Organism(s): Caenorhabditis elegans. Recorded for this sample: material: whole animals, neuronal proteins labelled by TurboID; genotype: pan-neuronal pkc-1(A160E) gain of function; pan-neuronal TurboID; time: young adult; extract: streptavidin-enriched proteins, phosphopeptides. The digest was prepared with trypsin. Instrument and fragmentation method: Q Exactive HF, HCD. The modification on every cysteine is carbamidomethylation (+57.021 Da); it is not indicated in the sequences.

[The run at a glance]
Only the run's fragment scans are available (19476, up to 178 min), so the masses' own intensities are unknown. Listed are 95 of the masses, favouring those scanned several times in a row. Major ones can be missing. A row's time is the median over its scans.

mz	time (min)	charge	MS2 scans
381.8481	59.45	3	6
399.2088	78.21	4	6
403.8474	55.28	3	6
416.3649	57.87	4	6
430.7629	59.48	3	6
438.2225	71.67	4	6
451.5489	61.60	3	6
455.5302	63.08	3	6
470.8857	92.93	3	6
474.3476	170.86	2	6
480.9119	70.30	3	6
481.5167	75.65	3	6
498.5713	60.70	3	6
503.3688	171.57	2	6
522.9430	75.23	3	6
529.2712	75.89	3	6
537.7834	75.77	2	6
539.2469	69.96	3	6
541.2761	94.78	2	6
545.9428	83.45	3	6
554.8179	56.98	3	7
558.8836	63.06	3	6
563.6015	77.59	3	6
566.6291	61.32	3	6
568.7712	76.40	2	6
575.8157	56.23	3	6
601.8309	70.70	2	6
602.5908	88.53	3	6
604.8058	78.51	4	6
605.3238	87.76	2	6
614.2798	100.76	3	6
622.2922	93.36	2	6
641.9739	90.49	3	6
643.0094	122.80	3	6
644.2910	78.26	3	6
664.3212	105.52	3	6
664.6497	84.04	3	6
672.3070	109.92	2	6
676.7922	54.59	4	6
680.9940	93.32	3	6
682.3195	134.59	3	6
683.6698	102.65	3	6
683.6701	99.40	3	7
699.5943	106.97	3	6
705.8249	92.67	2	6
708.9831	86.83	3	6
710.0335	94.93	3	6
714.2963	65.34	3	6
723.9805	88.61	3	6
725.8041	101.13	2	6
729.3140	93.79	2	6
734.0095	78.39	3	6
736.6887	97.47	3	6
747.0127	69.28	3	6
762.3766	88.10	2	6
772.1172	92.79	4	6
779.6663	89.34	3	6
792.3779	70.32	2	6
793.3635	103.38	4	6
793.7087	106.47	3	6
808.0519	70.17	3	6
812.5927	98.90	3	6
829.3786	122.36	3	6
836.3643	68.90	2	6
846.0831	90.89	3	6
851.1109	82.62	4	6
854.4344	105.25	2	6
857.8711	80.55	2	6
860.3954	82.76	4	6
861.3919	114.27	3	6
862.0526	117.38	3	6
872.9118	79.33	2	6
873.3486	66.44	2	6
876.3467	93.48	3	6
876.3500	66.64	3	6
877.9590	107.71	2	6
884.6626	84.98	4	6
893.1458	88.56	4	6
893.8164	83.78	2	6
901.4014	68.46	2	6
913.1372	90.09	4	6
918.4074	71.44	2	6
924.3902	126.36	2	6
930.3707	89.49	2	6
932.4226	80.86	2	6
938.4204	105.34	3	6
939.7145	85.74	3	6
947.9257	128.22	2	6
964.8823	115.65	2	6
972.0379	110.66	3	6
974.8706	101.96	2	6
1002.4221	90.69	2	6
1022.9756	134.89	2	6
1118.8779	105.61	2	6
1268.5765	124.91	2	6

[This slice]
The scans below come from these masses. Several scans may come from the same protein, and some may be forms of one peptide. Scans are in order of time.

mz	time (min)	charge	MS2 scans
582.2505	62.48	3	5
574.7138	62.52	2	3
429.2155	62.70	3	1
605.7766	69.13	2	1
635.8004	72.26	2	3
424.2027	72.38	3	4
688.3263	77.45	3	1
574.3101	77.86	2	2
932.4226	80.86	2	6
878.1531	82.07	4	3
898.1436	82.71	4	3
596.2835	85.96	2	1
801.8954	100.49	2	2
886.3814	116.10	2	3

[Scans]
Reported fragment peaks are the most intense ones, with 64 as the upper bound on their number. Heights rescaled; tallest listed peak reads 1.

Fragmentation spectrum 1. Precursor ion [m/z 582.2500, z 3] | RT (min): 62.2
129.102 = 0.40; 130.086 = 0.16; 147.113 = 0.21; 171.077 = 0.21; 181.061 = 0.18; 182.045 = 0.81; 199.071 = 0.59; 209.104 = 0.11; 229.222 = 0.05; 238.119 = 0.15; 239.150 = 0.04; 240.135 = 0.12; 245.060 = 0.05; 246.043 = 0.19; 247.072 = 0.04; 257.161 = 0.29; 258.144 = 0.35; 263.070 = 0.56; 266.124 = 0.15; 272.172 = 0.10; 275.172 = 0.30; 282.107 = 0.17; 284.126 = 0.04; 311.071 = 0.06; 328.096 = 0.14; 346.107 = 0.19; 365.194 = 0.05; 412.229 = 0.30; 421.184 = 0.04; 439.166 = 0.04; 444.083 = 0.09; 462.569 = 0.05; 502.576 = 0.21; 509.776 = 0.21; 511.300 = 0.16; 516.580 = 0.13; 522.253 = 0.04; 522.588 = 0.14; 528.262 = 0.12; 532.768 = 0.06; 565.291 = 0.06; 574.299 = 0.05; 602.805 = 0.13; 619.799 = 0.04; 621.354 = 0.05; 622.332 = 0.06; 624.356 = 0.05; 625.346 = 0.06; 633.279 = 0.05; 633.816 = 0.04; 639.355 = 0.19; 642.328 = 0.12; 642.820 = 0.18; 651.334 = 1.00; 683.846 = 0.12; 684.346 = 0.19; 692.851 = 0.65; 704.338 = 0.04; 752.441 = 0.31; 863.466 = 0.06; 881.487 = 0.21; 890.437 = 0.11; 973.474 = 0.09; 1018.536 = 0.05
Peptide call: DM[+15.9949]T[+79.9663]PGEHELQVHQK, probability 0.99
Source protein: Dynein heavy chain 1, axonemal (CELE_Y77E11A.7, U4PEX3)
Peak labels:
129.102 → y1-H2O
130.086 → y1-NH3
147.113 → y1
199.071 → b2-CH4SO
245.060 → b2-H2O
257.161 → y2-H2O
258.144 → y2-NH3
263.070 → b2
266.124 → int(HQ)
275.172 → y2
284.126 → int(PGE)
346.107 → b3-H3PO4
365.194 → int(QVH)
412.229 → y3
421.184 → int(PGEH)
444.083 → b3
509.776 → y8++
511.300 → y4
565.291 → y9-H2O++
574.299 → y9++
602.805 → y10++
622.332 → y5-NH3
639.355 → y5
642.328 → y11-H2O++
642.820 → y11-NH3++
651.334 → y11++
692.851 → y12-H3PO4++
752.441 → y6
863.466 → y7-H2O
881.487 → y7
1018.536 → y8

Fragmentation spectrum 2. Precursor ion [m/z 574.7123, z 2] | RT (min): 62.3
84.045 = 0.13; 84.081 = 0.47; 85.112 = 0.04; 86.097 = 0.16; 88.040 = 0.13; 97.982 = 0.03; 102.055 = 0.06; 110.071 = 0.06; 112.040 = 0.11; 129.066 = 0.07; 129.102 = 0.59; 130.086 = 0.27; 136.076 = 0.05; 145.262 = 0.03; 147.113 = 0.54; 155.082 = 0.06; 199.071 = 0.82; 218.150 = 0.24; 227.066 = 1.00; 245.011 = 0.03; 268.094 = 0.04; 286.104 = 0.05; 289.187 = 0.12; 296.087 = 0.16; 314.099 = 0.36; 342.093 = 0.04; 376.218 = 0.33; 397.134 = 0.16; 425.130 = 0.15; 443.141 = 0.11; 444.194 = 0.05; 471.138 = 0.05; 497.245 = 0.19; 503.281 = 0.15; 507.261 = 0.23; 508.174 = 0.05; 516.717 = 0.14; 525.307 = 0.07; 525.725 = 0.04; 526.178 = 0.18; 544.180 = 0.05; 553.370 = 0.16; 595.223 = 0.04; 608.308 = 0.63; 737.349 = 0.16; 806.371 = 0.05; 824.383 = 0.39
Peptide call: [+42.0106]-S[+79.9663]DSETMSAAK, probability 0.98
Source protein: Uncharacterized protein ZK1307.1 (ZK1307.1, Q09359)
Peak labels:
84.045 → Imm-E-H2O
84.081 → Imm-K-NH3
88.040 → Imm-D
102.055 → Imm-E
129.102 → y1-H2O
130.086 → y1-NH3
147.113 → y1
218.150 → y2
227.066 → b2-H3PO4
289.187 → y3
314.099 → b3-H3PO4
376.218 → y4
443.141 → b4-H3PO4
507.261 → y5
525.725 → precursor-H3PO4++
608.308 → y6
737.349 → y7
806.371 → y8-H2O
824.383 → y8

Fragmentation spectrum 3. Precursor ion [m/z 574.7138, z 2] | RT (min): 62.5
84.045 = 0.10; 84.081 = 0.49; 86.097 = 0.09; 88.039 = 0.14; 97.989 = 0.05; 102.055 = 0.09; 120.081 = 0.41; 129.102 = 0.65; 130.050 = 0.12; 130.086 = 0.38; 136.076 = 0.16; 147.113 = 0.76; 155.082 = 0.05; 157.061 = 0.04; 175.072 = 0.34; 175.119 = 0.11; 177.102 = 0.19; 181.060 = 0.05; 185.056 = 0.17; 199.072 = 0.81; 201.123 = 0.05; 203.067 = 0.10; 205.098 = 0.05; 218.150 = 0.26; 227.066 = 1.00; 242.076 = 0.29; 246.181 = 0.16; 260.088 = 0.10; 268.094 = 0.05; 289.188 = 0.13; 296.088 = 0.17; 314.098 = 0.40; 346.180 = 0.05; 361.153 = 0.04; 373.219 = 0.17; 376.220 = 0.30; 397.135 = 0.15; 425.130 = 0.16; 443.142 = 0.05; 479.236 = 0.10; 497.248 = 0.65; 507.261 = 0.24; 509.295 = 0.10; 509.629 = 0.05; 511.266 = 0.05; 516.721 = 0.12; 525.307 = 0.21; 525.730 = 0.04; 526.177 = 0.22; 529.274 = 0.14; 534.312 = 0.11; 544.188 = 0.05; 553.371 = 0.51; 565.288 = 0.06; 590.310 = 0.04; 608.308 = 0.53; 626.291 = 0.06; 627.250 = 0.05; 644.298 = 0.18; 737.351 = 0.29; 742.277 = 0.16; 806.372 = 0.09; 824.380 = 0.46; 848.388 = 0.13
The same precursor as scan 2 and at about the same time. Shared peaks include that scan's y1, y2, y3, y4, y5, y6, y7 and y8.
Peptide call: [+42.0106]-S[+79.9663]DSETMSAAK, probability 0.95
Source protein: Uncharacterized protein ZK1307.1 (ZK1307.1, Q09359)
Peak labels:
84.045 → Imm-E-H2O
84.081 → Imm-K-NH3
88.039 → Imm-D
102.055 → Imm-E
129.102 → y1-H2O
130.086 → y1-NH3
147.113 → y1
201.123 → y2-NH3
218.150 → y2
227.066 → b2-H3PO4
289.188 → y3
314.098 → b3-H3PO4
361.153 → int(MSAA)
376.220 → y4
443.142 → b4-H3PO4
507.261 → y5
525.730 → precursor-H3PO4++
544.188 → b5-H3PO4
608.308 → y6
737.351 → y7
806.372 → y8-H2O
824.380 → y8

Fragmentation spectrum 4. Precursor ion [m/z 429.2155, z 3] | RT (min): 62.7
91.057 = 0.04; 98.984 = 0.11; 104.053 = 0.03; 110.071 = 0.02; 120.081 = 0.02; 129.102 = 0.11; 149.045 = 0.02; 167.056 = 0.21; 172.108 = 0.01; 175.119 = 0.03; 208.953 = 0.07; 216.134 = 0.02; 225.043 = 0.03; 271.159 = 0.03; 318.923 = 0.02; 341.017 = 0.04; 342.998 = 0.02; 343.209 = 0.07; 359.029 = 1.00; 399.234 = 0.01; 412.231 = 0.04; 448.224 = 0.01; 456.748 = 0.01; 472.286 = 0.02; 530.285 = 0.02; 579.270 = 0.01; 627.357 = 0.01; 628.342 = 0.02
Peptide call: KFDGLSKS[+79.9663]PAR, probability 0.85
Source protein: Nuclear migration and anchoring protein unc-84 (unc-84, Q20745)
Peak labels:
120.081 → Imm-F
172.108 → y3++
175.119 → y1
343.209 → y3
399.234 → y8-H3PO4++
412.231 → y4-H3PO4
448.224 → b4
456.748 → y9-H3PO4++
530.285 → y10-H3PO4++
579.270 → y10++
627.357 → y6-H3PO4

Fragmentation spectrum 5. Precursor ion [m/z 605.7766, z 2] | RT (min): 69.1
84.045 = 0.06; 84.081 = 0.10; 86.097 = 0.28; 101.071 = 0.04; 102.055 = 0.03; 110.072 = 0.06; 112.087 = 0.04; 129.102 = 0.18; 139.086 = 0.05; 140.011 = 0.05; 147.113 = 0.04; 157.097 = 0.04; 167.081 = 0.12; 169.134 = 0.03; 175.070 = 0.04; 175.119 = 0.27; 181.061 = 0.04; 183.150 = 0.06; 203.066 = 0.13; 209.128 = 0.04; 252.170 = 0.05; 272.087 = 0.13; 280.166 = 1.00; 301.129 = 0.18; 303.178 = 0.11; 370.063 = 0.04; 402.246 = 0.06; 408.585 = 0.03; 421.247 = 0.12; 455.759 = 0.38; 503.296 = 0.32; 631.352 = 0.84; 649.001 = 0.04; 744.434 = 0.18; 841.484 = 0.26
Peptide call: SDS[+79.9663]PLQTVQR, probability 0.99
Source protein: Dynein heavy chain 1, axonemal (CELE_Y77E11A.7, U4PEX3)
Peak labels:
84.045 → Imm-Q-NH3
86.097 → Imm-L/I
101.071 → Imm-Q
112.087 → Imm-R-NH3
175.070 → a2
175.119 → y1
203.066 → b2
272.087 → b3-H3PO4
303.178 → y2
370.063 → b3
402.246 → y3
421.247 → y7++
455.759 → y8-H3PO4++
503.296 → y4
631.352 → y5
744.434 → y6
841.484 → y7

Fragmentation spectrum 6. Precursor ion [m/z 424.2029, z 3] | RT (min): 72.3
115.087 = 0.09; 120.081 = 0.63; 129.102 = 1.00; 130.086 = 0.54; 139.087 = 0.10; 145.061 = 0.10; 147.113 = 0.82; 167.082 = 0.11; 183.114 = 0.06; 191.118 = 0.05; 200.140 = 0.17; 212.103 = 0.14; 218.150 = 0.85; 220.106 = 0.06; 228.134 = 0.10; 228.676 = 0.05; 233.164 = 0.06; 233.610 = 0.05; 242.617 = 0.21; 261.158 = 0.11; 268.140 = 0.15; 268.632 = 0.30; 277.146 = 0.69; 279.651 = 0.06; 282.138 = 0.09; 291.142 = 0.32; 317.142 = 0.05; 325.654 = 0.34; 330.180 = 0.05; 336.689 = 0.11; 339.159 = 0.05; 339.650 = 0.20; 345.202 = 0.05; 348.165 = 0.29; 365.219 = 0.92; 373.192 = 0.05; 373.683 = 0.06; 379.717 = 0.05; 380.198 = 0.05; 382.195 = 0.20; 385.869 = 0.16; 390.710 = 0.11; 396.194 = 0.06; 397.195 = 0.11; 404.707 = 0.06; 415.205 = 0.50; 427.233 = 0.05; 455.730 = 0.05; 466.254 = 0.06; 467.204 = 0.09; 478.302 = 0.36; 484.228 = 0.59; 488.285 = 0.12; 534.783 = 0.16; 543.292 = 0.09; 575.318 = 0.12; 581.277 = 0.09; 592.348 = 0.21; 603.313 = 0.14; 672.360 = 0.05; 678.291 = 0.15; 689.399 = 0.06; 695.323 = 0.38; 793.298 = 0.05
Peptide call: SGRNS[+79.9663]PNIFAK, probability 0.90 / S[+79.9663]GRNSPNIFAK, probability 0.10
Source protein: Nuclear migration and anchoring protein unc-84 (unc-84, Q20745)
Peak labels for the first candidate:
120.081 → Imm-F
129.102 → y1-H2O
130.086 → y1-NH3
145.061 → b2
147.113 → y1
183.114 → y3++
200.140 → y2-H2O
212.103 → int(PN)
218.150 → y2
228.134 → int(NI)
233.164 → int(IF-CO)
242.617 → b5-H3PO4++
261.158 → int(IF)
291.142 → b6-H3PO4++
336.689 → y6-NH3++
345.202 → y6++
348.165 → b7-H3PO4++
365.219 → y3
379.717 → y7-H3PO4++
397.195 → b4-H2O
404.707 → b8-H3PO4++
415.205 → b4
478.302 → y4
484.228 → b5-H3PO4
543.292 → y10-H3PO4++
575.318 → y5-NH3
581.277 → b6-H3PO4
592.348 → y5
689.399 → y6
695.323 → b7-H3PO4
793.298 → b7

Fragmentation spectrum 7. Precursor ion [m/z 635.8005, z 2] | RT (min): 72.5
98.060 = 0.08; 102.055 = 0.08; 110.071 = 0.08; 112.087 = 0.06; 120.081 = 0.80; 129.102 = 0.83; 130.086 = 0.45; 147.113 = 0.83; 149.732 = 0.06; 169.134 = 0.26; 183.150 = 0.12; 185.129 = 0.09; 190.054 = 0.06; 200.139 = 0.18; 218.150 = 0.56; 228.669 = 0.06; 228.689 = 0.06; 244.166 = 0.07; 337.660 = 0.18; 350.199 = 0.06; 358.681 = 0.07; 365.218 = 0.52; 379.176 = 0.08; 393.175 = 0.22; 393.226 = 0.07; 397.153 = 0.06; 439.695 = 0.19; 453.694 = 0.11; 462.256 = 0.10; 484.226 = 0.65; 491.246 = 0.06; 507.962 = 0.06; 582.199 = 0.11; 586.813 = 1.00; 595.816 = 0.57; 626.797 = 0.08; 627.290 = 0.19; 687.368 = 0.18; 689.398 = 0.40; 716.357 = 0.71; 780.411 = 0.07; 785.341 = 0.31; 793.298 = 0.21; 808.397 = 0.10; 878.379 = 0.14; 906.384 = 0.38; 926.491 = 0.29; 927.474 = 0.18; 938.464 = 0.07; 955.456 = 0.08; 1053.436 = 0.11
The same neutral mass as scan 6, at another charge and at about the same time. Shared peaks include that scan's b7, y1, y2, y3 and y6.
Peptide call: SGRNS[+79.9663]PNIFAK, probability 0.85 / S[+79.9663]GRNSPNIFAK, probability 0.10
Source protein: Nuclear migration and anchoring protein unc-84 (unc-84, Q20745)
Peak labels for the first candidate:
112.087 → Imm-R-NH3
120.081 → Imm-F
129.102 → y1-H2O
130.086 → y1-NH3
147.113 → y1
200.139 → y2-H2O
218.150 → y2
365.218 → y3
397.153 → b7++
453.694 → b8++
484.226 → b5-H3PO4
582.199 → b5
586.813 → precursor-H3PO4++
626.797 → precursor-H2O++
627.290 → precursor-NH3++
689.398 → y6
793.298 → b7
906.384 → b8

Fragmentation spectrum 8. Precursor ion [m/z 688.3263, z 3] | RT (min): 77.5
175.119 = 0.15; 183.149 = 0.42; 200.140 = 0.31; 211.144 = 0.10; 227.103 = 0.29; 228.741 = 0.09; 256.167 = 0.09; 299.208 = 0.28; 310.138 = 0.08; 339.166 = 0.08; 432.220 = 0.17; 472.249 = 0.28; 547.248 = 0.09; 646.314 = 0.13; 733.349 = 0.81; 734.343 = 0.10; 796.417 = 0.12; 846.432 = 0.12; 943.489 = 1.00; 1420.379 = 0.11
Peptide call: AKVPESTT[+79.9663]PEPLSVDQER, probability 0.65 / AKVPEST[+79.9663]TPEPLSVDQER, probability 0.15 / AKVPES[+79.9663]TTPEPLSVDQER, probability 0.15
Source protein: Dynein heavy chain 1, axonemal (CELE_Y77E11A.7, U4PEX3)
Peak labels for the first candidate:
175.119 → y1
183.149 → int(PL-CO)
200.140 → b2
211.144 → int(PL)
227.103 → int(PE)
299.208 → b3
432.220 → y3
472.249 → y8++
547.248 → y4
646.314 → y5
733.349 → y6
796.417 → b8-H3PO4
846.432 → y7
943.489 → y8

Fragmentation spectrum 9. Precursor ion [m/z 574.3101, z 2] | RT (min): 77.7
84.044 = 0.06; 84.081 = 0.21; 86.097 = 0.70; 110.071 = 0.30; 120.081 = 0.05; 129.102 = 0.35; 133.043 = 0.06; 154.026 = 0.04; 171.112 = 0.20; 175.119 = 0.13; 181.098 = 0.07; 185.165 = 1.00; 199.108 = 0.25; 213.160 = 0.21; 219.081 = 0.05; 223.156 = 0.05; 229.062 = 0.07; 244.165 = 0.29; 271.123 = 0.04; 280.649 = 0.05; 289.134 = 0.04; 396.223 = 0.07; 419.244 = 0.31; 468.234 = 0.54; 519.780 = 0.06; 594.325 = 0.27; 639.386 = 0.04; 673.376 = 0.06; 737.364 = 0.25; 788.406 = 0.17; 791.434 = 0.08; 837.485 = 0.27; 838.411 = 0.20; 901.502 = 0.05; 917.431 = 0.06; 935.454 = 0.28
Peptide call: VIPTAQLT[+79.9663]PK, probability 0.90
Source protein: Dynein heavy chain 1, axonemal (CELE_Y77E11A.7, U4PEX3)
Peak labels:
84.044 → Imm-Q-NH3
84.081 → Imm-K-NH3
86.097 → Imm-L/I
129.102 → y1-H2O
171.112 → int(PT-CO)
181.098 → int(PT-H2O)
185.165 → a2
199.108 → int(PT)
213.160 → b2
244.165 → y2
419.244 → y8-H3PO4++
468.234 → y8++
639.386 → y6-H3PO4
737.364 → y6
837.485 → y8-H3PO4
838.411 → y7
935.454 → y8

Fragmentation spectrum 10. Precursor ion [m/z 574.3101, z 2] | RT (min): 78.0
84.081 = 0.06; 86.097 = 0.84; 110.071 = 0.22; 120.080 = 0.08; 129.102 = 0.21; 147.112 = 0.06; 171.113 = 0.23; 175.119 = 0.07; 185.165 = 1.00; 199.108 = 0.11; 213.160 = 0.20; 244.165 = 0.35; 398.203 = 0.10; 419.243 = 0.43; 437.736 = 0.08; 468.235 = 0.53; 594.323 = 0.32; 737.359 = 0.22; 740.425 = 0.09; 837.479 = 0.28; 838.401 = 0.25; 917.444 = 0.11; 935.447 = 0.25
The same precursor as scan 9 and at about the same time. Recurring here: scan 9's b2, y2, y6, y7 and y8++.
Peptide call: VIPTAQLT[+79.9663]PK, probability 0.98
Source protein: Dynein heavy chain 1, axonemal (CELE_Y77E11A.7, U4PEX3)
Peak labels:
84.081 → Imm-K-NH3
86.097 → Imm-L/I
129.102 → y1-H2O
147.112 → y1
171.113 → int(PT-CO)
185.165 → a2
199.108 → int(PT)
213.160 → b2
244.165 → y2
398.203 → int(PTAQ)
419.243 → y8-H3PO4++
468.235 → y8++
737.359 → y6
740.425 → y7-H3PO4
837.479 → y8-H3PO4
838.401 → y7
917.444 → y8-H2O

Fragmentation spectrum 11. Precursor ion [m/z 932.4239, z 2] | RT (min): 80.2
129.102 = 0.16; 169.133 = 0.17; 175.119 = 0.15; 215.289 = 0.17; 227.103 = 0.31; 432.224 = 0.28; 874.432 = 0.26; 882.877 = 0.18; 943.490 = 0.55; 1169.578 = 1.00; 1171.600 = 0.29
Peptide call: VPESTT[+79.9663]PEPLSVDQER, probability 0.50 / VPES[+79.9663]TTPEPLSVDQER, probability 0.25 / VPEST[+79.9663]TPEPLSVDQER, probability 0.15
Source protein: Dynein heavy chain 1, axonemal (CELE_Y77E11A.7, U4PEX3)
Peak labels for the first candidate:
169.133 → a2
175.119 → y1
227.103 → int(PE)
432.224 → y3
882.877 → y15++
943.490 → y8
1169.578 → y10

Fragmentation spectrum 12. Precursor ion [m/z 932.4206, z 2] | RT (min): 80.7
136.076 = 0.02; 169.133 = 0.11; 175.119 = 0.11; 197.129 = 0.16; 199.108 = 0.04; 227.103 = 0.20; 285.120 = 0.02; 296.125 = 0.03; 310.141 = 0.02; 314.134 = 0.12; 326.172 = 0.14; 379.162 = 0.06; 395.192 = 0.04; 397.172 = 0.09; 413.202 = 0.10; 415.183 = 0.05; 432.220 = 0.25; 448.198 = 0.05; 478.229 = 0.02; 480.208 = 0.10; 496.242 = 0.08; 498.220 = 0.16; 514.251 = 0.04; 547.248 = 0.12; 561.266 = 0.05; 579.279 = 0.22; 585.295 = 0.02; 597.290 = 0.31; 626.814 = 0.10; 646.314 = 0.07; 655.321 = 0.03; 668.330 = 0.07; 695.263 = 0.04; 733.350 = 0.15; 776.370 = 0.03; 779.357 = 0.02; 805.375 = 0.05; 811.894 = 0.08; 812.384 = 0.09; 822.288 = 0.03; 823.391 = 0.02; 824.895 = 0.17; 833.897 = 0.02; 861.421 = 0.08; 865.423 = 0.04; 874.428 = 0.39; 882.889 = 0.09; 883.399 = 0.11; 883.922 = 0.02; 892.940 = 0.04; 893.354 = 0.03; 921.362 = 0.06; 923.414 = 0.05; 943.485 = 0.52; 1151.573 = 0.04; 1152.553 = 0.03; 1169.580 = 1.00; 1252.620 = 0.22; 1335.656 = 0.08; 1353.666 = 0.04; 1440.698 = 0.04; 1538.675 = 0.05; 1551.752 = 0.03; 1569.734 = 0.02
Peptide call: VPESTT[+79.9663]PEPLSVDQER, probability 0.99
Source protein: Dynein heavy chain 1, axonemal (CELE_Y77E11A.7, U4PEX3)
Peak labels:
169.133 → a2
175.119 → y1
197.129 → b2
199.108 → int(PE-CO)
227.103 → int(PE)
296.125 → int(PES-H2O)
314.134 → int(PES)
326.172 → b3
395.192 → b4-H2O
413.202 → b4
415.183 → int(PEST)
432.220 → y3
496.242 → b5-H2O
514.251 → b5
547.248 → y4
585.295 → y10++
597.290 → b6-H3PO4
626.814 → y11-H3PO4++
646.314 → y5
695.263 → b6
733.350 → y6
823.391 → b8-H3PO4
833.897 → y15-H3PO4++
882.889 → y15++
921.362 → b8
923.414 → precursor-H2O++
943.485 → y8
1151.573 → y10-H2O
1152.553 → y10-NH3
1169.580 → y10
1252.620 → y11-H3PO4
1353.666 → y12-H3PO4
1440.698 → y13-H3PO4
1538.675 → y13
1569.734 → y14-H3PO4

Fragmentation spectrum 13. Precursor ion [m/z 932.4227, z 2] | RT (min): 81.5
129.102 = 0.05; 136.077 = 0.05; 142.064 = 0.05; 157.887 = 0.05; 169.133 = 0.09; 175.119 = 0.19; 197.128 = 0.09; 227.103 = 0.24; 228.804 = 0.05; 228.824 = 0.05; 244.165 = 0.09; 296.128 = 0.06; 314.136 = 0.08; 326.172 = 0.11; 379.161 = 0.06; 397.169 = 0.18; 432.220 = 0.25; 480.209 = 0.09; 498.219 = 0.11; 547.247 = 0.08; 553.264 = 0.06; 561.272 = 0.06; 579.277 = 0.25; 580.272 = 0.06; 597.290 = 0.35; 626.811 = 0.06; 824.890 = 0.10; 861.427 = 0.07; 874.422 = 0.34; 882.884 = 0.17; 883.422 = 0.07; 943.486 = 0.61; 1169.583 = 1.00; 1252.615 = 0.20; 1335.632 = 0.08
The same precursor as scan 12. Shared peaks include scan 12's b2, b3, y1, y3, y4, y8, y10 and y15++.
Peptide call: VPESTT[+79.9663]PEPLSVDQER, probability 0.98
Source protein: Dynein heavy chain 1, axonemal (CELE_Y77E11A.7, U4PEX3)
Peak labels:
169.133 → a2
175.119 → y1
197.128 → b2
227.103 → int(PE)
314.136 → int(PES)
326.172 → b3
432.220 → y3
547.247 → y4
597.290 → b6-H3PO4
626.811 → y11-H3PO4++
882.884 → y15++
943.486 → y8
1169.583 → y10
1252.615 → y11-H3PO4

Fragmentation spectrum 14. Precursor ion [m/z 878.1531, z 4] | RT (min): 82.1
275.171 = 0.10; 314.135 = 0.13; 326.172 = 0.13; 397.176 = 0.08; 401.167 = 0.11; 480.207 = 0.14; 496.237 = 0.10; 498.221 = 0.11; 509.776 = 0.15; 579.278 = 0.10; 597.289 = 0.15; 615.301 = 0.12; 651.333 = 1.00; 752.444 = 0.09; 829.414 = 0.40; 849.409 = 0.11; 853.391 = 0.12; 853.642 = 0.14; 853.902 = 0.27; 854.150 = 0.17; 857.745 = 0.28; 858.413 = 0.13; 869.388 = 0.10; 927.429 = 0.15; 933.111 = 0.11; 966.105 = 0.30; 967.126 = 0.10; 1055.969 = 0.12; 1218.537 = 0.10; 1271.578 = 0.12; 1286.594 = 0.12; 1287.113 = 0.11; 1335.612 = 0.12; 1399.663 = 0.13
Peptide call: VPESTTPEPLSVDQERDM[+15.9949]T[+79.9663]PGEHELQVHQK, probability 0.30 / VPESTTPEPLS[+79.9663]VDQERDM[+15.9949]TPGEHELQVHQK, probability 0.20
Source protein: Dynein heavy chain 1, axonemal (CELE_Y77E11A.7, U4PEX3), if the peptide is right
Peak labels for the first candidate:
275.171 → y2
314.135 → int(PES)
326.172 → b3
496.237 → b5-H2O
509.776 → y8++
597.289 → b6-H2O
615.301 → b6
651.333 → y11++
752.444 → y6
853.391 → y29++++
853.642 → y29++++ M+1
1055.969 → b19-H3PO4++
1286.594 → y21++

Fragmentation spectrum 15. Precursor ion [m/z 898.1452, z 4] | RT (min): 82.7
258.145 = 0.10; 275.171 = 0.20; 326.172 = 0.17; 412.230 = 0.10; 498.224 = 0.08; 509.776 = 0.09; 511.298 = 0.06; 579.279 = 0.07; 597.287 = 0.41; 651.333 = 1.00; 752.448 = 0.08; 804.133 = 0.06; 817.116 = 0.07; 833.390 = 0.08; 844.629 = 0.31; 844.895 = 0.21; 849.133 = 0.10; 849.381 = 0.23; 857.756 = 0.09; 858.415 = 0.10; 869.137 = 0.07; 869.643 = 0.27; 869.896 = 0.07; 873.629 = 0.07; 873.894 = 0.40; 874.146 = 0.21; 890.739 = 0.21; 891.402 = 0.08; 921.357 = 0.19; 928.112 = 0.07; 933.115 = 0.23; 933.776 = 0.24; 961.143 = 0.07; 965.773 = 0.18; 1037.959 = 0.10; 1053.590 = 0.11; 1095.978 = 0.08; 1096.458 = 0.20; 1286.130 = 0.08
Peptide call: VPESTT[+79.9663]PEPLSVDQERDM[+15.9949]T[+79.9663]PGEHELQVHQK, probability 0.30 / VPESTT[+79.9663]PEPLS[+79.9663]VDQERDM[+15.9949]TPGEHELQVHQK, probability 0.15 / VPES[+79.9663]TTPEPLSVDQERDM[+15.9949]T[+79.9663]PGEHELQVHQK, probability 0.15 / VPEST[+79.9663]TPEPLSVDQERDM[+15.9949]T[+79.9663]PGEHELQVHQK, probability 0.10
Source protein: Dynein heavy chain 1, axonemal (CELE_Y77E11A.7, U4PEX3), if the peptide is right
Peak labels for the first candidate:
258.145 → y2-NH3
275.171 → y2
326.172 → b3
412.230 → y3
509.776 → y8++
511.298 → y4
597.287 → b6-H3PO4
651.333 → y11++
752.448 → y6
921.357 → b8
965.773 → y24+++
1095.978 → b19-H3PO4++
1286.130 → y22-H3PO4++

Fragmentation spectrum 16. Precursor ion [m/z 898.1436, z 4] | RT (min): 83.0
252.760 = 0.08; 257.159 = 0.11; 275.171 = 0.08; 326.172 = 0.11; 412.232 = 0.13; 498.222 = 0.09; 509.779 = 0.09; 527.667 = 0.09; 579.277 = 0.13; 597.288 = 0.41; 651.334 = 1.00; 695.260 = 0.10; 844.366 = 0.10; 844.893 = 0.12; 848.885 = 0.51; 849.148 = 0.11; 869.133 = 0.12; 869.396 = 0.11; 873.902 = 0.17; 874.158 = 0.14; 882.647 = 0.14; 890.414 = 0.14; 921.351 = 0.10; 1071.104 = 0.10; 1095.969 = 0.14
Peptide call: VPESTT[+79.9663]PEPLSVDQERDM[+15.9949]T[+79.9663]PGEHELQVHQK, probability 0.10 / VPES[+79.9663]TTPEPLSVDQERDM[+15.9949]T[+79.9663]PGEHELQVHQK, probability 0.10 / VPESTT[+79.9663]PEPLS[+79.9663]VDQERDM[+15.9949]TPGEHELQVHQK, probability 0.10 / VPES[+79.9663]TTPEPLS[+79.9663]VDQERDM[+15.9949]TPGEHELQVHQK, probability 0.10
Source protein: Dynein heavy chain 1, axonemal (CELE_Y77E11A.7, U4PEX3), if the peptide is right
Peak labels for the first candidate:
257.159 → y2-H2O
275.171 → y2
326.172 → b3
412.232 → y3
509.779 → y8++
597.288 → b6-H3PO4
651.334 → y11++
695.260 → b6
890.414 → y22+++
921.351 → b8
1095.969 → b19-H3PO4++

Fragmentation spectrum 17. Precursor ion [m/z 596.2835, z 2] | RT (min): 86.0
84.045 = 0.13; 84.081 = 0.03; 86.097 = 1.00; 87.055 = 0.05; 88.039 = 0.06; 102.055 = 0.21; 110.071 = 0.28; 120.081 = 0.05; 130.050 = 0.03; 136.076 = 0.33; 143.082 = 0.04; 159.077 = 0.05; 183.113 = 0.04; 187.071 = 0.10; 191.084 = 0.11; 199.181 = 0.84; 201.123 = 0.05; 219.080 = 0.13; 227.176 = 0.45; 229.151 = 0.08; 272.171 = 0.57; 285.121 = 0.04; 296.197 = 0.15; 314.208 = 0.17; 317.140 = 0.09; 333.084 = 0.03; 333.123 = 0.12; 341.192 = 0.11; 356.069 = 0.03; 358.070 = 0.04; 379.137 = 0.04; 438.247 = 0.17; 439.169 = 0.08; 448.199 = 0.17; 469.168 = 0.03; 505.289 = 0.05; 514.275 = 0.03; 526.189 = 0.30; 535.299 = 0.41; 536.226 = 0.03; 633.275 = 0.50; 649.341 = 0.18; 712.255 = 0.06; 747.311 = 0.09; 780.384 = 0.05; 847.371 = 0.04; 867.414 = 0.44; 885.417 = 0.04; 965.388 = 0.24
Peptide call: LLSMNPPS[+79.9663]PR, probability 0.99
Source protein: START domain-containing protein (CELE_H35B03.1, Q9TYZ4)
Peak labels:
86.097 → Imm-L/I
87.055 → Imm-N
183.113 → int(LS-H2O)
191.084 → int(SM-CO)
199.181 → a2
201.123 → int(LS)
219.080 → int(SM)
227.176 → b2
272.171 → y2
296.197 → b3-H2O
314.208 → b3
317.140 → y5++
333.123 → int(SMN)
341.192 → y3-H3PO4
438.247 → y4-H3PO4
439.169 → y3
535.299 → y5-H3PO4
536.226 → y4
633.275 → y5
649.341 → y6-H3PO4
747.311 → y6
780.384 → y7-H3PO4
867.414 → y8-H3PO4
965.388 → y8

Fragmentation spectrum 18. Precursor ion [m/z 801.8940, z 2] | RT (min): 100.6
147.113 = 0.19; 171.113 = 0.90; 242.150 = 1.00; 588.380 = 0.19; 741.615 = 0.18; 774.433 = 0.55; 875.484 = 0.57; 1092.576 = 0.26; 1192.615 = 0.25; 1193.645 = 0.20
Peptide call: VAAAT[+79.9663]SFTGETLNLK, probability 0.50 / VAAATS[+79.9663]FTGETLNLK, probability 0.45
Source protein: Dynein heavy chain 1, axonemal (CELE_Y77E11A.7, U4PEX3)
Peak labels for the first candidate:
147.113 → y1
171.113 → b2
242.150 → b3
774.433 → y7
875.484 → y8
1192.615 → y11-H3PO4

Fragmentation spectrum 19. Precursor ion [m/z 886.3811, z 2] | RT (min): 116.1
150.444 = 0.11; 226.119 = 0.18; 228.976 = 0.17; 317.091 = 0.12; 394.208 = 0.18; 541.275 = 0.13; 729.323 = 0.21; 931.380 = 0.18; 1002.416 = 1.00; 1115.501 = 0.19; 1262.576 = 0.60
Peptide call: VS[+79.9663]SGVFIASDYDEFR, probability 0.45 / VSS[+79.9663]GVFIASDYDEFR, probability 0.40
Source protein: START domain-containing protein (tag-340, Q19819)
Peak labels for the first candidate:
729.323 → y5
931.380 → y7
1002.416 → y8
1115.501 → y9
1262.576 → y10

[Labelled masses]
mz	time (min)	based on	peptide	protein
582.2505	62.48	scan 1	DM[+15.9949]T[+79.9663]PGEHELQVHQK	Dynein heavy chain 1, axonemal (U4PEX3)
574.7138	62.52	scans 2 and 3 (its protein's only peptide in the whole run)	[+42.0106]-S[+79.9663]DSETMSAAK	ZK1307.1 (rests on one peptide)
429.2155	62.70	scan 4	KFDGLSKS[+79.9663]PAR	unc-84
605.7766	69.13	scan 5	SDS[+79.9663]PLQTVQR	Dynein heavy chain 1, axonemal (U4PEX3)
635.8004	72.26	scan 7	SGRNS[+79.9663]PNIFAK (site uncertain)	unc-84
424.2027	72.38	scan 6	SGRNS[+79.9663]PNIFAK (site uncertain)	unc-84
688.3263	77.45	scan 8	AKVPESTT[+79.9663]PEPLSVDQER (site uncertain)	Dynein heavy chain 1, axonemal (U4PEX3)
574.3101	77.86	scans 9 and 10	VIPTAQLT[+79.9663]PK	Dynein heavy chain 1, axonemal (U4PEX3)
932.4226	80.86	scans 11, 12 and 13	VPESTT[+79.9663]PEPLSVDQER	Dynein heavy chain 1, axonemal (U4PEX3)
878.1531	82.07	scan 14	VPESTTPEPLSVDQERDM[+15.9949]T[+79.9663]PGEHELQVHQK (only a guess)	Dynein heavy chain 1, axonemal (U4PEX3), if the peptide is right
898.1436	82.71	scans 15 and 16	VPESTT[+79.9663]PEPLSVDQERDM[+15.9949]T[+79.9663]PGEHELQVHQK (only a guess)	Dynein heavy chain 1, axonemal (U4PEX3), if the peptide is right
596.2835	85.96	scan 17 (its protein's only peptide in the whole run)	LLSMNPPS[+79.9663]PR	START domain-containing protein (Q9TYZ4) (rests on one peptide)
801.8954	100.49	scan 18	VAAAT[+79.9663]SFTGETLNLK (site uncertain)	Dynein heavy chain 1, axonemal (U4PEX3)
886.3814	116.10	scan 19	VS[+79.9663]SGVFIASDYDEFR (site uncertain)	tag-340

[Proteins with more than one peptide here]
- Scans 1, 5, 8, 9, 10, 11, 12, 13 and 18: 6 peptides of Dynein heavy chain 1, axonemal (CELE_Y77E11A.7, U4PEX3). These scans cover residues 25-34, 42-73, 167-181 and 346-355 of its 622 residues. Scans 14, 15 and 16 may belong here too.
- Scans 4, 6 and 7: 2 peptides of Nuclear migration and anchoring protein unc-84 (unc-84, Q20745). These scans cover residues 25-35 and 249-259 of its 1111 residues.